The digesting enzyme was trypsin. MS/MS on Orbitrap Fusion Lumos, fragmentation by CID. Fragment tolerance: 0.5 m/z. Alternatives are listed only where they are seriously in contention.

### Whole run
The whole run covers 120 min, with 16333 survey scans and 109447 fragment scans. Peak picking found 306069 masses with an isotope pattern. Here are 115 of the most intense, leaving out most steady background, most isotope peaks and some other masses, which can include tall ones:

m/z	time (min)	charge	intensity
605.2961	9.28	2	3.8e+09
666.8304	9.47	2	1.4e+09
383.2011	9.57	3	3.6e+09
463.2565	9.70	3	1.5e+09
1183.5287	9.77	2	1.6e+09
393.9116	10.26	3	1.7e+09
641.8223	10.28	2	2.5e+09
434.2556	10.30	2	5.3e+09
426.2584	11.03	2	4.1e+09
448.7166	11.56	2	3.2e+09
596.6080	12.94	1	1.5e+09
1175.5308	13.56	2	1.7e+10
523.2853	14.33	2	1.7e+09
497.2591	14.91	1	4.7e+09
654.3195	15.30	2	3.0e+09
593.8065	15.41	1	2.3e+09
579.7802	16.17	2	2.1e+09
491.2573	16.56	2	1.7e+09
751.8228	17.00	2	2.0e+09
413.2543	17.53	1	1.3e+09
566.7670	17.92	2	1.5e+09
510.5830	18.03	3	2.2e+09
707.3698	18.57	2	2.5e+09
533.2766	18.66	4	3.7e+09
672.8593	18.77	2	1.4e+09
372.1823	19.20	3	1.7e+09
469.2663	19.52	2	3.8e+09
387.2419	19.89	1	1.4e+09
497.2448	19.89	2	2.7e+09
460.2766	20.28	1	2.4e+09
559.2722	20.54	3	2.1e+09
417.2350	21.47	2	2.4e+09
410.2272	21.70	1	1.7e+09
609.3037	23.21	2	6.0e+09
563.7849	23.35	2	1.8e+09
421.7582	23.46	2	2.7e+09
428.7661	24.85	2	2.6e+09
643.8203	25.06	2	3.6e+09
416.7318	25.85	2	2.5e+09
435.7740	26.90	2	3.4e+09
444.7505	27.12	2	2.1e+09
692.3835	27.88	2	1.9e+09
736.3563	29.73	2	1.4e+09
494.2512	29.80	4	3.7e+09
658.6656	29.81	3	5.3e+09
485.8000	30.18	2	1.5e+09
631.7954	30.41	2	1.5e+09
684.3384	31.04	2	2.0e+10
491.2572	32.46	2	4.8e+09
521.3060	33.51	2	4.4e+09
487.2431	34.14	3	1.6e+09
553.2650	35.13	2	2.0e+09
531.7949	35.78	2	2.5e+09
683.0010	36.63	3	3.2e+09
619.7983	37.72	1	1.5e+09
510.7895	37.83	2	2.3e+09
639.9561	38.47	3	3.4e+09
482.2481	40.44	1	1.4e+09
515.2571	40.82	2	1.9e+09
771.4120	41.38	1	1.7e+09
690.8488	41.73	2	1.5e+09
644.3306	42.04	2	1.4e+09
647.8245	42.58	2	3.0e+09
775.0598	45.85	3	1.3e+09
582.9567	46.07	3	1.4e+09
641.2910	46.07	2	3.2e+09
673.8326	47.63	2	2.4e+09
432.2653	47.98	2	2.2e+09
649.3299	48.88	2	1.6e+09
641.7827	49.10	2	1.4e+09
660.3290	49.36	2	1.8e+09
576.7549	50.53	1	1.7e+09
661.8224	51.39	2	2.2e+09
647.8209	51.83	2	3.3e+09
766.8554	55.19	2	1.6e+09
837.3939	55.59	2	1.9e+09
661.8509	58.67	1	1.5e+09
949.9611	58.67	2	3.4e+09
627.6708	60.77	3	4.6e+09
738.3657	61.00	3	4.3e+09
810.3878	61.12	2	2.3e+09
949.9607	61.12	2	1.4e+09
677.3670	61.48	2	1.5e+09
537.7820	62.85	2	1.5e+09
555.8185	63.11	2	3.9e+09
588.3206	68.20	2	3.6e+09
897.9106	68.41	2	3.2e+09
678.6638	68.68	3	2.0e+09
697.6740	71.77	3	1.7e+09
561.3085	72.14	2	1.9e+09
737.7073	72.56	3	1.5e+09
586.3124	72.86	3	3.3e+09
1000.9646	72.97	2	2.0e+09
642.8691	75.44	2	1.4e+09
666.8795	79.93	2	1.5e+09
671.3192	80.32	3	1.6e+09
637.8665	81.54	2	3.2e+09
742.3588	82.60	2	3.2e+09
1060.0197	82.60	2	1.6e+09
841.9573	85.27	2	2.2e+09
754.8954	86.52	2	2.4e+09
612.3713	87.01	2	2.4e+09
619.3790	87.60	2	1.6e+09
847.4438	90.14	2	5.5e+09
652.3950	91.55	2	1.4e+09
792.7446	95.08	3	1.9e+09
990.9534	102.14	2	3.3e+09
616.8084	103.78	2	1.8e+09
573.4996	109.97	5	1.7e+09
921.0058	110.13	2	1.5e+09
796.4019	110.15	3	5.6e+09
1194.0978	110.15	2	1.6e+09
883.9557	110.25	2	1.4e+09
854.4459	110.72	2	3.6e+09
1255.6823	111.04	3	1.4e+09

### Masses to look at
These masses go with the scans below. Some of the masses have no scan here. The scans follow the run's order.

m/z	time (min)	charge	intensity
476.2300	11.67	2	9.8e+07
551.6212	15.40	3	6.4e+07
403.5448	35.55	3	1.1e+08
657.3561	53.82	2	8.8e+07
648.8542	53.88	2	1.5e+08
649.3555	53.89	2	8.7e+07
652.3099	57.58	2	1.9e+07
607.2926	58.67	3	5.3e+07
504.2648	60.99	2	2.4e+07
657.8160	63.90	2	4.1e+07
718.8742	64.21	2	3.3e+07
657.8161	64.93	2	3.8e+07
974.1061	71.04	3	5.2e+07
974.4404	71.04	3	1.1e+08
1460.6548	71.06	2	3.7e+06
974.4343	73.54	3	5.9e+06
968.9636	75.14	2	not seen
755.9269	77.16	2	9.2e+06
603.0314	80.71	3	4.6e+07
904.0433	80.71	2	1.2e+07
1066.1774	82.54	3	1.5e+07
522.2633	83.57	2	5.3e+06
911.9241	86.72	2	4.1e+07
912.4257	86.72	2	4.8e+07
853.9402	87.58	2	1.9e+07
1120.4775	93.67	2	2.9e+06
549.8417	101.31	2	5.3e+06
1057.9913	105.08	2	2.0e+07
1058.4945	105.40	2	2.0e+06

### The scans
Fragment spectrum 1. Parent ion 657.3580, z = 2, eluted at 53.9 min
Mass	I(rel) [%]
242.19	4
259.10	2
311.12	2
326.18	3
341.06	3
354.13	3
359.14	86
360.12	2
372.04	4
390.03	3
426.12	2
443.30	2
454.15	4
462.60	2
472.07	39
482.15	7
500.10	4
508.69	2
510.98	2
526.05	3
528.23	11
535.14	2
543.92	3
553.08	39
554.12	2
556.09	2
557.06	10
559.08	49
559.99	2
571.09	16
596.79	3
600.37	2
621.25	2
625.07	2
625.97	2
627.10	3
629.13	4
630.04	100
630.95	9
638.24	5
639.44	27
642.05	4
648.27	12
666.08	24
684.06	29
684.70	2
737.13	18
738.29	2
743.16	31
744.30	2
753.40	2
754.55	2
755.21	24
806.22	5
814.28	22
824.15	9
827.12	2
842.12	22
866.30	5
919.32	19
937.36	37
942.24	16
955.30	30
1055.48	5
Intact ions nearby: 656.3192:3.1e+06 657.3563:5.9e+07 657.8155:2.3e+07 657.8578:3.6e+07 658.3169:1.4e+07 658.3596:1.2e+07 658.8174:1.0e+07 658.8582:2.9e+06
Putative peptide: EEIQAIASLPSR (0.99)
Fragment ions: 359.14 [y3], 472.07 [y4], 559.08 [y5], 630.04 [y6], 743.16 [y7], 814.28 [y8], 942.24 [y9], 1055.48 [y10], 528.23 [y10++], 500.10 [b4], 571.09 [b5], 684.06 [b6], 755.21 [b7], 842.12 [b8], 955.30 [b9], 341.06 [y3-H2O], 454.15 [y4-H2O], 354.13 [b3-H2O], 482.15 [b4-H2O], 553.08 [b5-H2O], 666.08 [b6-H2O], 737.13 [b7-H2O], 824.15 [b8-H2O], 937.36 [b9-H2O], 648.27 [parent-H2O++], 360.12 [y3 13C], 559.99 [y5 13C], 630.95 [y6 13C], 744.30 [y7 13C]

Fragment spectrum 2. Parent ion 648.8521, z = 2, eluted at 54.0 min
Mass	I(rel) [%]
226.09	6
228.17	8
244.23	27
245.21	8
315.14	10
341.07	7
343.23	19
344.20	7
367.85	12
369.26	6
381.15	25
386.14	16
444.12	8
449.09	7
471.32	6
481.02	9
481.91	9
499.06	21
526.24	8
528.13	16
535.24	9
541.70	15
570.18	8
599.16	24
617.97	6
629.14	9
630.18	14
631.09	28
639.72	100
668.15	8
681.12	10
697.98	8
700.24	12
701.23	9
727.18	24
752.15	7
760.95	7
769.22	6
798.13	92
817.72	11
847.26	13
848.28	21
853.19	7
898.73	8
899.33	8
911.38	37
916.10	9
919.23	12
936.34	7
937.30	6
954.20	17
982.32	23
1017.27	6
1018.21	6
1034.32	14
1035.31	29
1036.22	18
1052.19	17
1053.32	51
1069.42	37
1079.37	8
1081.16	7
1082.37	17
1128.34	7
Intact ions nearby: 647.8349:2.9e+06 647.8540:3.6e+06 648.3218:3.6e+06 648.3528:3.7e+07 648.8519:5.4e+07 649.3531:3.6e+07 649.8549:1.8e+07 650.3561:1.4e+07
Putative peptide: LNSAIAQAFYAK (0.99)
Fragment ions: 381.15 [y3], 528.13 [y4], 599.16 [y5], 727.18 [y6], 798.13 [y7], 911.38 [y8], 982.32 [y9], 1069.42 [y10], 535.24 [y10++], 228.17 [b2], 315.14 [b3], 386.14 [b4], 499.06 [b5], 570.18 [b6], 769.22 [b8], 1079.37 [b10], 481.02 [b5-H2O], 681.12 [b7-NH3], 752.15 [b8-NH3], 899.33 [b9-NH3], 471.32 [a5], 639.72 [parent-H2O++]

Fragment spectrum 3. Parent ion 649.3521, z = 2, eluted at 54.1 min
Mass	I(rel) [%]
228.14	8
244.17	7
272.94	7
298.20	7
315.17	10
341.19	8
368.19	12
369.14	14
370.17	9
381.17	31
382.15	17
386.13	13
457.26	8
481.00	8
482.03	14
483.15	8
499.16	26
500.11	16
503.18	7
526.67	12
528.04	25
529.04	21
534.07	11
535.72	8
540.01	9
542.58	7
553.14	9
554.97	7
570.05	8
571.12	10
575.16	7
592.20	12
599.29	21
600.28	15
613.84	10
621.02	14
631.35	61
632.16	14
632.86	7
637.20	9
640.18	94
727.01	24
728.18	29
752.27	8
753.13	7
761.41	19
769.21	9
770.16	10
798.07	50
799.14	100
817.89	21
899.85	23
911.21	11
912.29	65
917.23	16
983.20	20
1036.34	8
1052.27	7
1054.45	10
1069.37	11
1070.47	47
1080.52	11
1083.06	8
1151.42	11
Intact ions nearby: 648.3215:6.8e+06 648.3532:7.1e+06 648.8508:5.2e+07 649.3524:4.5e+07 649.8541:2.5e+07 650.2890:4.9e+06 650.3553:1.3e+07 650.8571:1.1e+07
Putative peptide: LNSAIAQ[Deamidated]AFYAK (0.50) or LNSAIAQAFYAK at M+1 (0.40)
Either deamidation, or the instrument picked a heavier isotope.
Fragment ions, assuming the first: 381.17 [y3], 528.04 [y4], 599.29 [y5], 728.18 [y6], 799.14 [y7], 912.29 [y8], 983.20 [y9], 1070.47 [y10], 535.72 [y10++], 228.14 [b2], 315.17 [b3], 386.13 [b4], 499.16 [b5], 570.05 [b6], 770.16 [b8], 917.23 [b9], 1080.52 [b10], 1151.42 [b11], 298.20 [b3-NH3], 369.14 [b4-NH3], 481.00 [b5-H2O], 482.03 [b5-NH3], 553.14 [b6-NH3], 752.27 [b8-H2O], 640.18 [parent-H2O++]

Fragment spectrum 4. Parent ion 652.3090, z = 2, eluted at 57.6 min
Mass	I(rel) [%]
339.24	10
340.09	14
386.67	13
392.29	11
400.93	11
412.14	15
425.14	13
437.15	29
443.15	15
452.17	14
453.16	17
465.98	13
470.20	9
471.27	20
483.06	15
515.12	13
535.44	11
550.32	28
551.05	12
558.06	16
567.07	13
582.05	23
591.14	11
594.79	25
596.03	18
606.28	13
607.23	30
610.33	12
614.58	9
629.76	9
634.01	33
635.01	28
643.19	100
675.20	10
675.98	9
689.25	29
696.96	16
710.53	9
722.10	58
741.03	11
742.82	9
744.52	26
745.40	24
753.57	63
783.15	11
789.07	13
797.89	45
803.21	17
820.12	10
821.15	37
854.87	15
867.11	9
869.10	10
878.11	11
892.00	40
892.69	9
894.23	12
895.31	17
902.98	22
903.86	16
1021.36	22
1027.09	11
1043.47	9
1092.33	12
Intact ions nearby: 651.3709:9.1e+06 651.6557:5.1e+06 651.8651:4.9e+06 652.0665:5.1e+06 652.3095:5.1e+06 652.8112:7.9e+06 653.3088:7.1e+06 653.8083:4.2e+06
Putative peptide: NPAEAVDGLMMR (0.99)
Fragment ions: 437.15 [y3], 607.23 [y5], 722.10 [y6], 821.15 [y7], 892.00 [y8], 1021.36 [y9], 1092.33 [y10], 412.14 [b4], 483.06 [b5], 582.05 [b6], 696.96 [b7], 867.11 [b9], 465.98 [b5-NH3], 643.19 [parent-H2O++]

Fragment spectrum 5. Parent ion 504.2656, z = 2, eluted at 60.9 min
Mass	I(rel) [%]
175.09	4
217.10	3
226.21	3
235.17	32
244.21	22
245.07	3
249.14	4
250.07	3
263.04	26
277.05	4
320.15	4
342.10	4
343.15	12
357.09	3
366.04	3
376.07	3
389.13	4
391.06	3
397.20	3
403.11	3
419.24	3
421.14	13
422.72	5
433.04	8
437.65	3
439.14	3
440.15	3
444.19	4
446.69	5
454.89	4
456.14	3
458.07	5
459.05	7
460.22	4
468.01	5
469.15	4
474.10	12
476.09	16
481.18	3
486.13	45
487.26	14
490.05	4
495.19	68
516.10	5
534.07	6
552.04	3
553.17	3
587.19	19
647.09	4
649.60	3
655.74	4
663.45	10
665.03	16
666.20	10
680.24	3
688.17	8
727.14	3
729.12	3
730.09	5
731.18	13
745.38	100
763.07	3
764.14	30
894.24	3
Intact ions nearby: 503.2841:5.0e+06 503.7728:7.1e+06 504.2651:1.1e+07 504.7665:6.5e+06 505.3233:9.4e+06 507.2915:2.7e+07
Putative peptide: DFGTIMVPK (0.99)
Fragment ions: 244.21 [y2], 343.15 [y3], 474.10 [y4], 587.19 [y5], 688.17 [y6], 745.38 [y7], 263.04 [b2], 421.14 [b4], 534.07 [b5], 665.03 [b6], 764.14 [b7], 403.11 [b4-H2O], 516.10 [b5-H2O], 647.09 [b6-H2O], 235.17 [a2], 495.19 [parent-H2O++]

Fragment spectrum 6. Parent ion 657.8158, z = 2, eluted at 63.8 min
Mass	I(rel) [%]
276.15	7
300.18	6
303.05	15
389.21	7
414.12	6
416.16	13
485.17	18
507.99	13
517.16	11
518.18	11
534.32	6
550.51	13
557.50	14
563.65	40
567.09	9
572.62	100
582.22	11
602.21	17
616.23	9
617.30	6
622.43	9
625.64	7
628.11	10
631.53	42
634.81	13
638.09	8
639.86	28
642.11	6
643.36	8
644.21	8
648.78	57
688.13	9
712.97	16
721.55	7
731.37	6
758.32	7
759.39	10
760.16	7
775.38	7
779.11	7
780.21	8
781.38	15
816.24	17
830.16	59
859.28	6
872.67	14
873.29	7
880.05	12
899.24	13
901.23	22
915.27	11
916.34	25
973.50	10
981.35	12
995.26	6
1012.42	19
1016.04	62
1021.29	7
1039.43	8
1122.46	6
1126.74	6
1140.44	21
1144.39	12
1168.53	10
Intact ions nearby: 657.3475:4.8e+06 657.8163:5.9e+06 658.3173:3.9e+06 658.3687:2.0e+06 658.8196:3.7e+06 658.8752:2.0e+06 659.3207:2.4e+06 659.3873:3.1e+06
Putative peptide: GIQDAC[Nethylmaleimide]WLQR (0.99)
Fragment ions: 303.05 [y2], 416.16 [y3], 602.21 [y4], 830.16 [y5], 901.23 [y6], 1016.04 [y7], 1144.39 [y8], 572.62 [y8++], 414.12 [b4], 485.17 [b5], 899.24 [b7], 1012.42 [b8], 1140.44 [b9], 563.65 [y8-H2O++], 995.26 [b8-NH3], 1122.46 [b9-H2O], 648.78 [parent-H2O++]

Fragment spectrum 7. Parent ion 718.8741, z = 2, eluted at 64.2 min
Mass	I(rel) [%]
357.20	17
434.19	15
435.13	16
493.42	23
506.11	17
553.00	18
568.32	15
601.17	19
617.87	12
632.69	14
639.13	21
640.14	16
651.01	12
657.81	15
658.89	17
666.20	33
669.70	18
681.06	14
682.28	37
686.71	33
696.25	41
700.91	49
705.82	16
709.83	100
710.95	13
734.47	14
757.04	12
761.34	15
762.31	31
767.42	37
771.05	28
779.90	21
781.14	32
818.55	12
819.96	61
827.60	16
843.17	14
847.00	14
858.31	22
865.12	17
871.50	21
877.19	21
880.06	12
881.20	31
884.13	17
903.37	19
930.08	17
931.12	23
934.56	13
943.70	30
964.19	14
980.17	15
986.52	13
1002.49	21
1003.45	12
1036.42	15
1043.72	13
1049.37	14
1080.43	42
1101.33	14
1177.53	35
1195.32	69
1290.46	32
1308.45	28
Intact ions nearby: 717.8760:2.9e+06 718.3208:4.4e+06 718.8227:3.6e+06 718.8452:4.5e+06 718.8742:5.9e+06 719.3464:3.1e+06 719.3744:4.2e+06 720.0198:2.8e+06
Putative peptide: KLDWLDNEYIK (0.99)
Fragment ions: 666.20 [y5], 781.14 [y6], 1080.43 [y8], 1195.32 [y9], 1308.45 [y10], 357.20 [b3], 771.05 [b6], 1177.53 [b9], 1290.46 [b10], 639.13 [b5-NH3], 709.83 [parent-H2O++]

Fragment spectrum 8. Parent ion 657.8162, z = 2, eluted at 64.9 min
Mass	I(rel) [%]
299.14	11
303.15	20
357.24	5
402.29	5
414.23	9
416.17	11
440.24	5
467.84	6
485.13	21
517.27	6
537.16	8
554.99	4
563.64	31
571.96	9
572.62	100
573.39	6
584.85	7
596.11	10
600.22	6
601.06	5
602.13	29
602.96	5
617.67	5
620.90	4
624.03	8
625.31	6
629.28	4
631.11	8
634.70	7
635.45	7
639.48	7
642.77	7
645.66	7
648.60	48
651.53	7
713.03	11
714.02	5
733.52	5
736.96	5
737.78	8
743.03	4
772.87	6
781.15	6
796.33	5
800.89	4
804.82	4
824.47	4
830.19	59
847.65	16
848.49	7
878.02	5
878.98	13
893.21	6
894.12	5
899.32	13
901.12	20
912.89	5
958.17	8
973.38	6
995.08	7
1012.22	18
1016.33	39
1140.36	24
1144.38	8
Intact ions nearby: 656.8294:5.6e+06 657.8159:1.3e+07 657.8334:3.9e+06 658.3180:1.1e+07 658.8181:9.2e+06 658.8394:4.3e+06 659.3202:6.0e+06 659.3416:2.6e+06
Same precursor as scan 6. Shared peaks include that scan's y2, y3, y4, y5, y6, y7, y8 and y8++.
Putative peptide: GIQDAC[Nethylmaleimide]WLQR (0.99)
Fragment ions: 303.15 [y2], 416.17 [y3], 602.13 [y4], 830.19 [y5], 901.12 [y6], 1016.33 [y7], 1144.38 [y8], 572.62 [y8++], 299.14 [b3], 414.23 [b4], 485.13 [b5], 713.03 [b6], 899.32 [b7], 1012.22 [b8], 1140.36 [b9], 563.64 [y8-H2O++], 648.60 [parent-H2O++], 602.96 [y4 13C], 714.02 [b6 13C]

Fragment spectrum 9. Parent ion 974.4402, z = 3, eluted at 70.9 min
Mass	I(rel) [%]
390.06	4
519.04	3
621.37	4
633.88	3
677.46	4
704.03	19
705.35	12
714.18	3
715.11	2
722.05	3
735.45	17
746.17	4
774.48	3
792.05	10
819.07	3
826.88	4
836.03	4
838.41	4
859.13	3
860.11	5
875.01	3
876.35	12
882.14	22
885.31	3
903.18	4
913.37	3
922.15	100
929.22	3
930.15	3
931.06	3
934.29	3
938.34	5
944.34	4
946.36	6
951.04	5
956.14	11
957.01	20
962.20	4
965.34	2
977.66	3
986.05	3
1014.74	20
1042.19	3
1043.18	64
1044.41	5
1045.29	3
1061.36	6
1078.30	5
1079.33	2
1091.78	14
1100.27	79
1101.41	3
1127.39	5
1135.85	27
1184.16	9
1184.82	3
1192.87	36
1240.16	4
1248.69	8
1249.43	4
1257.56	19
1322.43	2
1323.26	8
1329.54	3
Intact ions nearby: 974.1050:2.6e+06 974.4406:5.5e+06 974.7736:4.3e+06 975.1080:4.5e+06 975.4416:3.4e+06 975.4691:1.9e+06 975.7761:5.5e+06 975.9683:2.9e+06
Putative peptide: EFMENANGGQPYIDISNHEANLEEAK at M+1 (0.70) or EFMENAN[Deamidated]GGQPYIDISNHEANLEEAK (0.25)
Either deamidation, or the instrument picked a heavier isotope.
Fragment ions, assuming the first: 774.48 [y7], 735.45 [y13++], 792.05 [y14++], 922.15 [y16++], 986.05 [y17++], 1014.74 [y18++], 1043.18 [y19++], 1100.27 [y20++], 1135.85 [y21++], 1192.87 [y22++], 1257.56 [y23++], 882.14 [y24+++], 1078.30 [b10], 705.35 [b6-NH3], 1061.36 [b10-NH3], 876.35 [b8-NH3 or y24-H2O+++], 1079.33 [b10 13C]

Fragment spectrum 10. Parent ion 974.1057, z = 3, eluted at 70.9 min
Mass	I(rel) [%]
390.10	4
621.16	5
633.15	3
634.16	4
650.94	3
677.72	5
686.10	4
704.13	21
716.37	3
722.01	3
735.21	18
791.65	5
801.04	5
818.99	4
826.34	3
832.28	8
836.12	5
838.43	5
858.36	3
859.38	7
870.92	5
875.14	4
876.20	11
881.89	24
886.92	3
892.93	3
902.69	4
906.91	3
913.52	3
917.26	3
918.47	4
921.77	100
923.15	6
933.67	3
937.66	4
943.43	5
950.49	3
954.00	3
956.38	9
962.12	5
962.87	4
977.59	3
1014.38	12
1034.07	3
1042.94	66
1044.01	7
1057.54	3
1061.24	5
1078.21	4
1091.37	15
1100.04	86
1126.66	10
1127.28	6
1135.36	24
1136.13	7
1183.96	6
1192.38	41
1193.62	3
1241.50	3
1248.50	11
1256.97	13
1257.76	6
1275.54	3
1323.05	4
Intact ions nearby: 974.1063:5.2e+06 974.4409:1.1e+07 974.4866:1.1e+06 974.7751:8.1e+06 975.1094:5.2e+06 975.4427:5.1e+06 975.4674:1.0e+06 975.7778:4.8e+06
Putative peptide: EFMENANGGQPYIDISNHEANLEEAK (0.99)
Fragment ions: 1241.50 [y11], 735.21 [y13++], 921.77 [y16++], 1014.38 [y18++], 1042.94 [y19++], 1100.04 [y20++], 1135.36 [y21++], 1192.38 [y22++], 1256.97 [y23++], 950.49 [b9], 1126.66 [y21-H2O++], 704.13 [b6-H2O], 876.20 [b8-NH3 or y24-H2O+++], 1091.37 [y20-H2O++ or y20-NH3++], 1248.50 [y23-H2O++ or y23-NH3++]

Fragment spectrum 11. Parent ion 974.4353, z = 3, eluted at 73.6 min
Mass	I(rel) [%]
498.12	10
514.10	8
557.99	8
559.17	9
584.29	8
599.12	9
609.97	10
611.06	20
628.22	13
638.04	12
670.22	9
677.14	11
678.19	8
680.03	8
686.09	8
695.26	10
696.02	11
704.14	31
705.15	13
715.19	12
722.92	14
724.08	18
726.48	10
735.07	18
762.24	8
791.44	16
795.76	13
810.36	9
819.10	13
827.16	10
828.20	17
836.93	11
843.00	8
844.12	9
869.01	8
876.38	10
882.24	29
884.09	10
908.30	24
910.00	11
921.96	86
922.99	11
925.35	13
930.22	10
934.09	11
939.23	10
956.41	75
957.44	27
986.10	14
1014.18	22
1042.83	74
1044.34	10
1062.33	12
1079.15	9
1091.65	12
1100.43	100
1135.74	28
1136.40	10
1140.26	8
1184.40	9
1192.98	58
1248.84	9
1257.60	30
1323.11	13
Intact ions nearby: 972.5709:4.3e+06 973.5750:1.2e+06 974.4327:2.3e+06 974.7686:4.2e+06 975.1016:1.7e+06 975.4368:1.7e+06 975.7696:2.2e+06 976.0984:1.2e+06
Relative to scan 10, this peptide measures about 0.99 Da heavier. Recurring here: that scan's y16++, y19++ and y20++.
Putative peptide: EFMENAN[Deamidated]GGQPYIDISNHEANLEEAK (0.85) or anything else (0.15)
Fragment ions: 921.96 [y16++], 986.10 [y17++], 1042.83 [y19++], 1100.43 [y20++], 1192.98 [y22++], 1257.60 [y23++], 1323.11 [y24++], 1136.40 [y21++ or y10-H2O]

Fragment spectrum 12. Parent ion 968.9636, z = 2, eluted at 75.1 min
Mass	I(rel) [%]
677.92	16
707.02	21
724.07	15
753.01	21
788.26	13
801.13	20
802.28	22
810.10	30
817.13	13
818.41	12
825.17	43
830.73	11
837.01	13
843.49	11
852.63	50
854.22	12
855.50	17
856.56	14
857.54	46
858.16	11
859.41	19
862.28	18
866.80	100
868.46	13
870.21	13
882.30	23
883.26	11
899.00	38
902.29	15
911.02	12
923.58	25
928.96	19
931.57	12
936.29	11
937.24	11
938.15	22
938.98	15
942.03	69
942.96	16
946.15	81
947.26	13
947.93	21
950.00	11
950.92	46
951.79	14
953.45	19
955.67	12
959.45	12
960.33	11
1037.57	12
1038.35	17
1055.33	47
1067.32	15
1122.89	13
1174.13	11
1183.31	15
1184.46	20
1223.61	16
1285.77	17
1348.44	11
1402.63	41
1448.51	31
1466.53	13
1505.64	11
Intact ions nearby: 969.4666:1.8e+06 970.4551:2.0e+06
Putative peptide: SQVGYHQVGVETYGGGIW (0.99)
Fragment ions: 1038.35 [y10], 1402.63 [y13], 1055.33 [b10], 1184.46 [b11], 1448.51 [b13], 1505.64 [b14], 866.80 [b17++], 882.30 [y8 or b8-NH3]

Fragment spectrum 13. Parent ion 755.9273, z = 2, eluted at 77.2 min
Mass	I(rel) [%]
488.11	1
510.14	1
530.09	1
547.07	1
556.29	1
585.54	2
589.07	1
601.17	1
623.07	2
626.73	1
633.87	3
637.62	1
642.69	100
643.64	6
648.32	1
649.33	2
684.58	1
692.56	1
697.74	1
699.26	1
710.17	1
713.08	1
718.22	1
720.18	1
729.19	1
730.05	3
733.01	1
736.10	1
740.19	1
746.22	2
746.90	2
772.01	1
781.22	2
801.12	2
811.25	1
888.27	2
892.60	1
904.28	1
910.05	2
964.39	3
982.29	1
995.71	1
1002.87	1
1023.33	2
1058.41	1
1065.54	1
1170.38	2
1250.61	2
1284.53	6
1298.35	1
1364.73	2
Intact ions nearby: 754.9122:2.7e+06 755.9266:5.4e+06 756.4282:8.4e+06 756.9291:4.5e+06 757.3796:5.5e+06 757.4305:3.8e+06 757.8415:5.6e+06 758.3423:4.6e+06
Putative peptide: IIPEGLSAEINLNK (0.99)
Fragment ions: 730.05 [y6], 801.12 [y7], 888.27 [y8], 1284.53 [y12], 642.69 [y12++], 623.07 [b6], 1364.73 [b13], 1170.38 [y11-NH3], 633.87 [y12-H2O++]

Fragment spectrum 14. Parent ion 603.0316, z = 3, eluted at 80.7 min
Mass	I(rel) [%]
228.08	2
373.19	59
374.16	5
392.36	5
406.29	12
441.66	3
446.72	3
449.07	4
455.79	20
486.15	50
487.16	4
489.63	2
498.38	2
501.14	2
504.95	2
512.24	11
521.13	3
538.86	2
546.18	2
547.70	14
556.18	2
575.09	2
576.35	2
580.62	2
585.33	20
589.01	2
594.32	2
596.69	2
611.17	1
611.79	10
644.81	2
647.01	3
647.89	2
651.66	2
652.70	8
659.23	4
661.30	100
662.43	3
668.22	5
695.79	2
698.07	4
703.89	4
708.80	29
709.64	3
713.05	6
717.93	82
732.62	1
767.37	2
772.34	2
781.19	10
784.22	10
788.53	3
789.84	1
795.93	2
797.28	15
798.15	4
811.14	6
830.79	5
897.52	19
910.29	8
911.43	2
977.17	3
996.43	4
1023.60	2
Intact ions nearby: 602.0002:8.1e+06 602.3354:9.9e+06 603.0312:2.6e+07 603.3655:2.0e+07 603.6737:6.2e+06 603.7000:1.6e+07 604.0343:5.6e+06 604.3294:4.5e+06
Putative peptide: RVTVQNLVIAQVLPEK (0.99)
Fragment ions: 373.19 [y3], 486.15 [y4], 585.33 [y5], 784.22 [y7], 897.52 [y8], 449.07 [y8++], 996.43 [y9], 698.07 [b6], 811.14 [b7], 406.29 [b7++], 910.29 [b8], 455.79 [b8++], 1023.60 [b9], 512.24 [b9++], 547.70 [b10++], 611.79 [b11++], 661.30 [b12++], 717.93 [b13++], 830.79 [b15++], 708.80 [b13-H2O++], 228.08 [a2], 652.70 [b12-NH3++ or b12-H2O++], 374.16 [y3 13C], 487.16 [y4 13C], 911.43 [b8 13C]

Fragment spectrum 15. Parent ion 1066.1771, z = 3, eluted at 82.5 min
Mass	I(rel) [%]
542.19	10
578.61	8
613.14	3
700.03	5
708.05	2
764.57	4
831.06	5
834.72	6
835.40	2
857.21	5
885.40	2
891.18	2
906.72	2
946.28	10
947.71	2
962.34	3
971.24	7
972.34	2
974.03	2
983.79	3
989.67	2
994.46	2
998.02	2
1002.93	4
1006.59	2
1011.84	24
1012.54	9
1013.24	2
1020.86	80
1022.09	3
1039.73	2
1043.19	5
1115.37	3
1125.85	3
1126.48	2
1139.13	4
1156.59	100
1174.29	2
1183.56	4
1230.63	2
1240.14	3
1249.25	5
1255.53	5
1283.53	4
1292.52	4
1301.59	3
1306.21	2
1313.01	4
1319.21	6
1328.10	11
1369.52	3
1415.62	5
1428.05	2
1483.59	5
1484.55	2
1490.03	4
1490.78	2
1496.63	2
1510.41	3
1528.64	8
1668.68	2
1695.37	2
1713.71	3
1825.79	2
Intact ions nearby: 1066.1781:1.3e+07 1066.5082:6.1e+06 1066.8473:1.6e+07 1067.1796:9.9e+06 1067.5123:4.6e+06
Putative peptide: EVLTEGEHYGDANIGQGGNVPIDMSAPNIAK (0.99)
Fragment ions: 542.19 [y5], 613.14 [y6], 946.28 [y9], 1156.59 [y11], 578.61 [y11++], 1255.53 [y12], 1369.52 [y13], 1483.59 [y15], 1668.68 [y17], 834.72 [y17++], 983.79 [y20++], 1313.01 [y26++], 1115.37 [b10], 1301.59 [b12], 1415.62 [b13], 1528.64 [b14], 1713.71 [b16], 857.21 [b16++], 971.24 [b19++], 1020.86 [b20++], 1125.85 [b22++], 1183.56 [b23++], 1249.25 [b24++], 1292.52 [b25++], 1328.10 [b26++], 1490.03 [b29++], 962.34 [b19-H2O++], 1011.84 [b20-H2O++], 1240.14 [b24-H2O++]

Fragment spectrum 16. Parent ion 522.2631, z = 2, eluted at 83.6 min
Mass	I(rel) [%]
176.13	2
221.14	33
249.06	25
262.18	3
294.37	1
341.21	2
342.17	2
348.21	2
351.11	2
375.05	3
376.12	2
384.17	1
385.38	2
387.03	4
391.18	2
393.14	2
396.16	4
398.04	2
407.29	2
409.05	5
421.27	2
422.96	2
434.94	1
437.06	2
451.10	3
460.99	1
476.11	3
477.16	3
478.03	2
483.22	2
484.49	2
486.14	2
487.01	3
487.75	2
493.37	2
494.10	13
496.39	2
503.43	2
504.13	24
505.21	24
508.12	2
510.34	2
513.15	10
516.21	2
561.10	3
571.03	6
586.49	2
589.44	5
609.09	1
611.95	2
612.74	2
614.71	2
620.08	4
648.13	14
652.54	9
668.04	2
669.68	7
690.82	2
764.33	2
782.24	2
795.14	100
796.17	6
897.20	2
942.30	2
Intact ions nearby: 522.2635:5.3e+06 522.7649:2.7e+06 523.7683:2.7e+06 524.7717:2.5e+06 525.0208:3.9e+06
Putative peptide: TFFSWLDK (0.95)
Fragment ions: 262.18 [y2], 375.05 [y3], 561.10 [y4], 648.13 [y5], 795.14 [y6], 249.06 [b2], 396.16 [b3], 897.20 [b7], 221.14 [a2], 513.15 [parent-H2O++], 796.17 [y6 13C]

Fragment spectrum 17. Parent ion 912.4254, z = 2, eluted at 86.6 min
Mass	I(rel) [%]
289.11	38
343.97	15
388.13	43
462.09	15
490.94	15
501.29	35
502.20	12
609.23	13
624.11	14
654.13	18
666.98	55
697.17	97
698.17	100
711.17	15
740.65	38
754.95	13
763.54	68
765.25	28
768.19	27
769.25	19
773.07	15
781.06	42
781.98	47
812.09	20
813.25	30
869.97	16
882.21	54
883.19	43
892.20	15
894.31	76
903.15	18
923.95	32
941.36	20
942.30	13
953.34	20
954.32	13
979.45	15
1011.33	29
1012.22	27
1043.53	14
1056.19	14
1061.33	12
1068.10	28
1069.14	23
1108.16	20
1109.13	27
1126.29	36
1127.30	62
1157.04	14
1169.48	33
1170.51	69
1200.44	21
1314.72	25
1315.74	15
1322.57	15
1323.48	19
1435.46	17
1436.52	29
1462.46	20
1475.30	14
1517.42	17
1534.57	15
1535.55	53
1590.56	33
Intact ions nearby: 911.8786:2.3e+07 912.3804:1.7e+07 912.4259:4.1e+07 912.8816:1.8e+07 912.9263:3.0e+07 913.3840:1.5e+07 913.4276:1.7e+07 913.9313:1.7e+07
Putative peptide: DC[Nethylmaleimide]FYGTENAPVIVGGR at M+1 (0.99)
Fragment ions: 289.11 [y3], 388.13 [y4], 501.29 [y5], 697.17 [y7], 768.19 [y8], 882.21 [y9], 1011.33 [y10], 1169.48 [y12], 666.98 [y13++], 740.65 [y14++], 343.97 [b2], 490.94 [b3], 654.13 [b4], 711.17 [b5], 812.09 [b6], 941.36 [b7], 1126.29 [b9], 1322.57 [b11], 1435.46 [b12], 1534.57 [b13], 1108.16 [b9-H2O], 1109.13 [b9-NH3], 1517.42 [b13-NH3], 502.20 [y5 13C], 942.30 [b7 13C]

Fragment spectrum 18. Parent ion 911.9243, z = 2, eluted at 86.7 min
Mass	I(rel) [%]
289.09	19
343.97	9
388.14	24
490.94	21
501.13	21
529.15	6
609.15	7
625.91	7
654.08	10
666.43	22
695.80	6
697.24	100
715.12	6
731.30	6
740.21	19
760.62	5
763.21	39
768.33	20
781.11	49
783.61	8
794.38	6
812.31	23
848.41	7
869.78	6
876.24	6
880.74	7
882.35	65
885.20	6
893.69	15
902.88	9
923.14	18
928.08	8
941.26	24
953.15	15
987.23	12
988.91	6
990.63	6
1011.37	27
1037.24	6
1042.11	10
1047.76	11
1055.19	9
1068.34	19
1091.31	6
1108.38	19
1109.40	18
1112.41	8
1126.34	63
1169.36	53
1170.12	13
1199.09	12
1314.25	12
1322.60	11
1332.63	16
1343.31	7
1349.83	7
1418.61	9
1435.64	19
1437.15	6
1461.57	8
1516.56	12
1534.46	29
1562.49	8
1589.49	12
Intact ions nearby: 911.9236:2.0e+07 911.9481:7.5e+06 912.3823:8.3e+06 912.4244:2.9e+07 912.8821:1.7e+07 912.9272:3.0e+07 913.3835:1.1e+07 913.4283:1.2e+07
Putative peptide: DC[Nethylmaleimide]FYGTENAPVIVGGR (0.99)
Fragment ions: 289.09 [y3], 388.14 [y4], 501.13 [y5], 697.24 [y7], 768.33 [y8], 882.35 [y9], 1011.37 [y10], 1112.41 [y11], 1169.36 [y12], 1332.63 [y13], 740.21 [y14++], 343.97 [b2], 490.94 [b3], 654.08 [b4], 812.31 [b6], 941.26 [b7], 1055.19 [b8], 1126.34 [b9], 1322.60 [b11], 1435.64 [b12], 1534.46 [b13], 1461.57 [y14-H2O], 731.30 [y14-H2O++], 794.38 [b6-H2O], 923.14 [b7-H2O], 1037.24 [b8-H2O], 1108.38 [b9-H2O], 1516.56 [b13-H2O], 625.91 [a4], 902.88 [parent-H2O++]

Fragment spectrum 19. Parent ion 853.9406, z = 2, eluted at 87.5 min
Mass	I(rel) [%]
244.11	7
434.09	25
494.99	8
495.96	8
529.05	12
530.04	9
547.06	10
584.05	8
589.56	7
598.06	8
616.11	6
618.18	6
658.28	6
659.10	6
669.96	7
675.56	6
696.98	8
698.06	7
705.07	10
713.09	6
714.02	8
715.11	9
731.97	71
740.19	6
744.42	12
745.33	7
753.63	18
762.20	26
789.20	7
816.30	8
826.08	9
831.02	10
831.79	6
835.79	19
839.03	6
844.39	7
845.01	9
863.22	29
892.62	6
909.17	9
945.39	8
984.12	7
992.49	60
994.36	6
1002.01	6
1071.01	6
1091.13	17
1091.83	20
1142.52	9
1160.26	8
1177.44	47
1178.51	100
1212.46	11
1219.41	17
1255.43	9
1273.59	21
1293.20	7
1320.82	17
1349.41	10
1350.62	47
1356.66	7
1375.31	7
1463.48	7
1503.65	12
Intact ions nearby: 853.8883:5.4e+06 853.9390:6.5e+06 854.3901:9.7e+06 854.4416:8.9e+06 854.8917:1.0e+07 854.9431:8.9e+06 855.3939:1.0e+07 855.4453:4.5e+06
Putative peptide: LSWTQVETGSAITWK (0.99)
Fragment ions: 434.09 [y3], 547.06 [y4], 618.18 [y5], 705.07 [y6], 762.20 [y7], 863.22 [y8], 992.49 [y9], 1091.13 [y10], 1219.41 [y11], 753.63 [y13++], 616.11 [b5], 715.11 [b6], 844.39 [b7], 945.39 [b8], 1160.26 [b11], 1273.59 [b12], 529.05 [y4-H2O], 598.06 [b5-H2O], 696.98 [b6-H2O], 826.08 [b7-H2O], 984.12 [b9-H2O], 1142.52 [b11-H2O], 1255.43 [b12-H2O], 1356.66 [b13-H2O], 816.30 [a7], 845.01 [parent-H2O++]

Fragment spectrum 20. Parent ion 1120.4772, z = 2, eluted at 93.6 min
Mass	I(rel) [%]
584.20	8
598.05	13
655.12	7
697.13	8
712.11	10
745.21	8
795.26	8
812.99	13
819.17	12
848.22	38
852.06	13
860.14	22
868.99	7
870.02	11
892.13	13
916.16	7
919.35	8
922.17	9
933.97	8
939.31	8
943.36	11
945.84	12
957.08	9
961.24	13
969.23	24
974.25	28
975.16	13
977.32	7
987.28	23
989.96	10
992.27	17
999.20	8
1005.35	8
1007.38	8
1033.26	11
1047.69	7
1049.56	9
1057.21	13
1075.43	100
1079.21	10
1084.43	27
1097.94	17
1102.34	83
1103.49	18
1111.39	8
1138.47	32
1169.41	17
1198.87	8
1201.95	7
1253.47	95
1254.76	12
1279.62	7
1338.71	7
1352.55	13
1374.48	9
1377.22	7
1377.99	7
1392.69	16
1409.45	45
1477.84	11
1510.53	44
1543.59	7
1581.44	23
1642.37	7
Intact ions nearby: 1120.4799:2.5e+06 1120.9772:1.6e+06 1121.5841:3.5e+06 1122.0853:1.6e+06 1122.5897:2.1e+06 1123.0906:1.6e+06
Putative peptide: ELGDDEATGVDYDYVEALEH (0.99)
Fragment ions: 598.05 [y5], 697.13 [y6], 1138.47 [y9], 1253.47 [y10], 1352.55 [y11], 1409.45 [y12], 1510.53 [y13], 1581.44 [y14], 999.20 [y18++], 987.28 [b10], 1102.34 [b11], 1543.59 [b14], 1642.37 [b15], 712.11 [b7-H2O], 870.02 [b9-H2O], 969.23 [b10-H2O], 1084.43 [b11-H2O], 860.14 [y7 or a9], 1111.39 [parent-H2O++], 1103.49 [b11 13C]

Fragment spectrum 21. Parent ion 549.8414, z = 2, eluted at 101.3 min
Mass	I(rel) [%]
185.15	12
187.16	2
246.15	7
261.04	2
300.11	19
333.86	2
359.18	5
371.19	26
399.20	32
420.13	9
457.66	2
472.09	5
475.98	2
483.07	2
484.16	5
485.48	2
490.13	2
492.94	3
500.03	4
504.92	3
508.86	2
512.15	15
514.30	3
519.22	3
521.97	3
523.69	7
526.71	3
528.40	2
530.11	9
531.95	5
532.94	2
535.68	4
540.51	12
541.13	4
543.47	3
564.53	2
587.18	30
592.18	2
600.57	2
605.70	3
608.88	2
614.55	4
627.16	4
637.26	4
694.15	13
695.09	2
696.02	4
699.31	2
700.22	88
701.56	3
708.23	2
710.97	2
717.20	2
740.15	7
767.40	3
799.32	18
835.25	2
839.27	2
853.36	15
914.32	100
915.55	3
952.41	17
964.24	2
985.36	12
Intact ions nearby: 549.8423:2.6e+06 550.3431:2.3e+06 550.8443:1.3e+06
Putative peptide: LADVIDILVK (0.99)
Fragment ions: 246.15 [y2], 359.18 [y3], 472.09 [y4], 587.18 [y5], 700.22 [y6], 799.32 [y7], 914.32 [y8], 457.66 [y8++], 985.36 [y9], 185.15 [b2], 300.11 [b3], 399.20 [b4], 512.15 [b5], 627.16 [b6], 740.15 [b7], 853.36 [b8], 952.41 [b9], 371.19 [a4], 540.51 [parent-H2O++]

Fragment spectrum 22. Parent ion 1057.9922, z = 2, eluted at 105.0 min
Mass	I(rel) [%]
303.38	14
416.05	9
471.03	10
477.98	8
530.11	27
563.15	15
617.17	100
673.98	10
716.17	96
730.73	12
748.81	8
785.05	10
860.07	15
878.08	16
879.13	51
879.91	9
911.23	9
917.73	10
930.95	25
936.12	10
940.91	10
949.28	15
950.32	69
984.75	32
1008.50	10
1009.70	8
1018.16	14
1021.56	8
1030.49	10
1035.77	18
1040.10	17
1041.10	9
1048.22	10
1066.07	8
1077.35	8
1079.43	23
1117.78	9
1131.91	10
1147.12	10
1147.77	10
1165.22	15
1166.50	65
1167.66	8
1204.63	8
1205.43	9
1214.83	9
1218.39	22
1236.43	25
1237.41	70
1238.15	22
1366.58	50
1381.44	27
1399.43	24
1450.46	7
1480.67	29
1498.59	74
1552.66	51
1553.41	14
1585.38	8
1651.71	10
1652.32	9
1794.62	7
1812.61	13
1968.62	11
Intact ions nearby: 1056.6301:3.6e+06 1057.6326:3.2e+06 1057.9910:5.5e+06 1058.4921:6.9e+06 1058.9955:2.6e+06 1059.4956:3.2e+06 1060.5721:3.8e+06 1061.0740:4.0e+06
Putative peptide: GSGFDVWEASEAYVSNIRQ (0.99)
Fragment ions: 416.05 [y3], 530.11 [y4], 617.17 [y5], 716.17 [y6], 879.13 [y7], 950.32 [y8], 1079.43 [y9], 1166.50 [y10], 1237.41 [y11], 1366.58 [y12], 1552.66 [y13], 1651.71 [y14], 563.15 [b6], 878.08 [b8], 949.28 [b9], 1165.22 [b11], 1236.43 [b12], 1399.43 [b13], 1498.59 [b14], 1585.38 [b15], 1812.61 [b17], 1968.62 [b18], 984.75 [b18++], 860.07 [b8-H2O], 1018.16 [b10-H2O], 1218.39 [b12-H2O], 1381.44 [b13-H2O], 1794.62 [b17-H2O], 1167.66 [y10 13C]

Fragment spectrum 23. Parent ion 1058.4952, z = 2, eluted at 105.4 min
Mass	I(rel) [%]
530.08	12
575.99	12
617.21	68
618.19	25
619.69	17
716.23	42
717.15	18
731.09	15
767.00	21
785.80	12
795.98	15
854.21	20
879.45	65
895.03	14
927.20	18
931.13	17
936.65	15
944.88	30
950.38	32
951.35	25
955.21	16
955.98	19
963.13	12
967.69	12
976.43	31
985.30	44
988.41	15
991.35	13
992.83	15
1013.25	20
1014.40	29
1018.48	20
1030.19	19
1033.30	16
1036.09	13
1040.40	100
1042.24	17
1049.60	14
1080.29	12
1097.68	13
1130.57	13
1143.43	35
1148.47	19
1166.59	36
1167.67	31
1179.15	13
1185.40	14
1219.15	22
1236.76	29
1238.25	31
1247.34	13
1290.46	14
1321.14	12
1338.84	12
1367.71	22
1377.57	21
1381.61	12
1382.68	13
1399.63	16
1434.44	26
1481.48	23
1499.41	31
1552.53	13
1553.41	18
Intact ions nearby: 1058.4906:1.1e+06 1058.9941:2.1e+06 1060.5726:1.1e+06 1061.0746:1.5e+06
Putative peptide: GSGFDVWEASEAYVSNIRQ at M+1 (0.99)
Fragment ions: 530.08 [y4], 617.21 [y5], 716.23 [y6], 879.45 [y7], 950.38 [y8], 1166.59 [y10], 1552.53 [y13], 1399.63 [b13], 1018.48 [b10-H2O], 1381.61 [b13-H2O], 618.19 [y5 13C], 717.15 [y6 13C], 951.35 [y8 13C], 1167.67 [y10 13C], 1382.68 [b13-H2O 13C]

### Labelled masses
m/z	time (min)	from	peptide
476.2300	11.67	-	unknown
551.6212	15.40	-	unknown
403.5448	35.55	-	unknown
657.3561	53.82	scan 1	EEIQAIASLPSR
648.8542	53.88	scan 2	LNSAIAQAFYAK
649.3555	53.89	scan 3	LNSAIAQ[Deamidated]AFYAK (uncertain)
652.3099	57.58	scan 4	NPAEAVDGLMMR
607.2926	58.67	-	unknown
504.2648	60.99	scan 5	DFGTIMVPK
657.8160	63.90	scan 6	GIQDAC[Nethylmaleimide]WLQR
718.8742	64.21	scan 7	KLDWLDNEYIK
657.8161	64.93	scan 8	GIQDAC[Nethylmaleimide]WLQR
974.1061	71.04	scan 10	EFMENANGGQPYIDISNHEANLEEAK
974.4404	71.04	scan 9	EFMENANGGQPYIDISNHEANLEEAK at M+1 (uncertain)
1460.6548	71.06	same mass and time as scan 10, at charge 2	EFMENANGGQPYIDISNHEANLEEAK
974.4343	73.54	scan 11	EFMENAN[Deamidated]GGQPYIDISNHEANLEEAK
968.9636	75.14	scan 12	SQVGYHQVGVETYGGGIW
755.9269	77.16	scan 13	IIPEGLSAEINLNK
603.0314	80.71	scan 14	RVTVQNLVIAQVLPEK
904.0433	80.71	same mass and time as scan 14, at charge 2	RVTVQNLVIAQVLPEK
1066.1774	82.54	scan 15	EVLTEGEHYGDANIGQGGNVPIDMSAPNIAK
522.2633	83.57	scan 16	TFFSWLDK
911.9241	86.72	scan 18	DC[Nethylmaleimide]FYGTENAPVIVGGR
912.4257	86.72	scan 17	DC[Nethylmaleimide]FYGTENAPVIVGGR at M+1
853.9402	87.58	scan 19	LSWTQVETGSAITWK
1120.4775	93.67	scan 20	ELGDDEATGVDYDYVEALEH
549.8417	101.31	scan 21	LADVIDILVK
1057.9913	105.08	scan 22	GSGFDVWEASEAYVSNIRQ
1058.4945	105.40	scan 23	GSGFDVWEASEAYVSNIRQ at M+1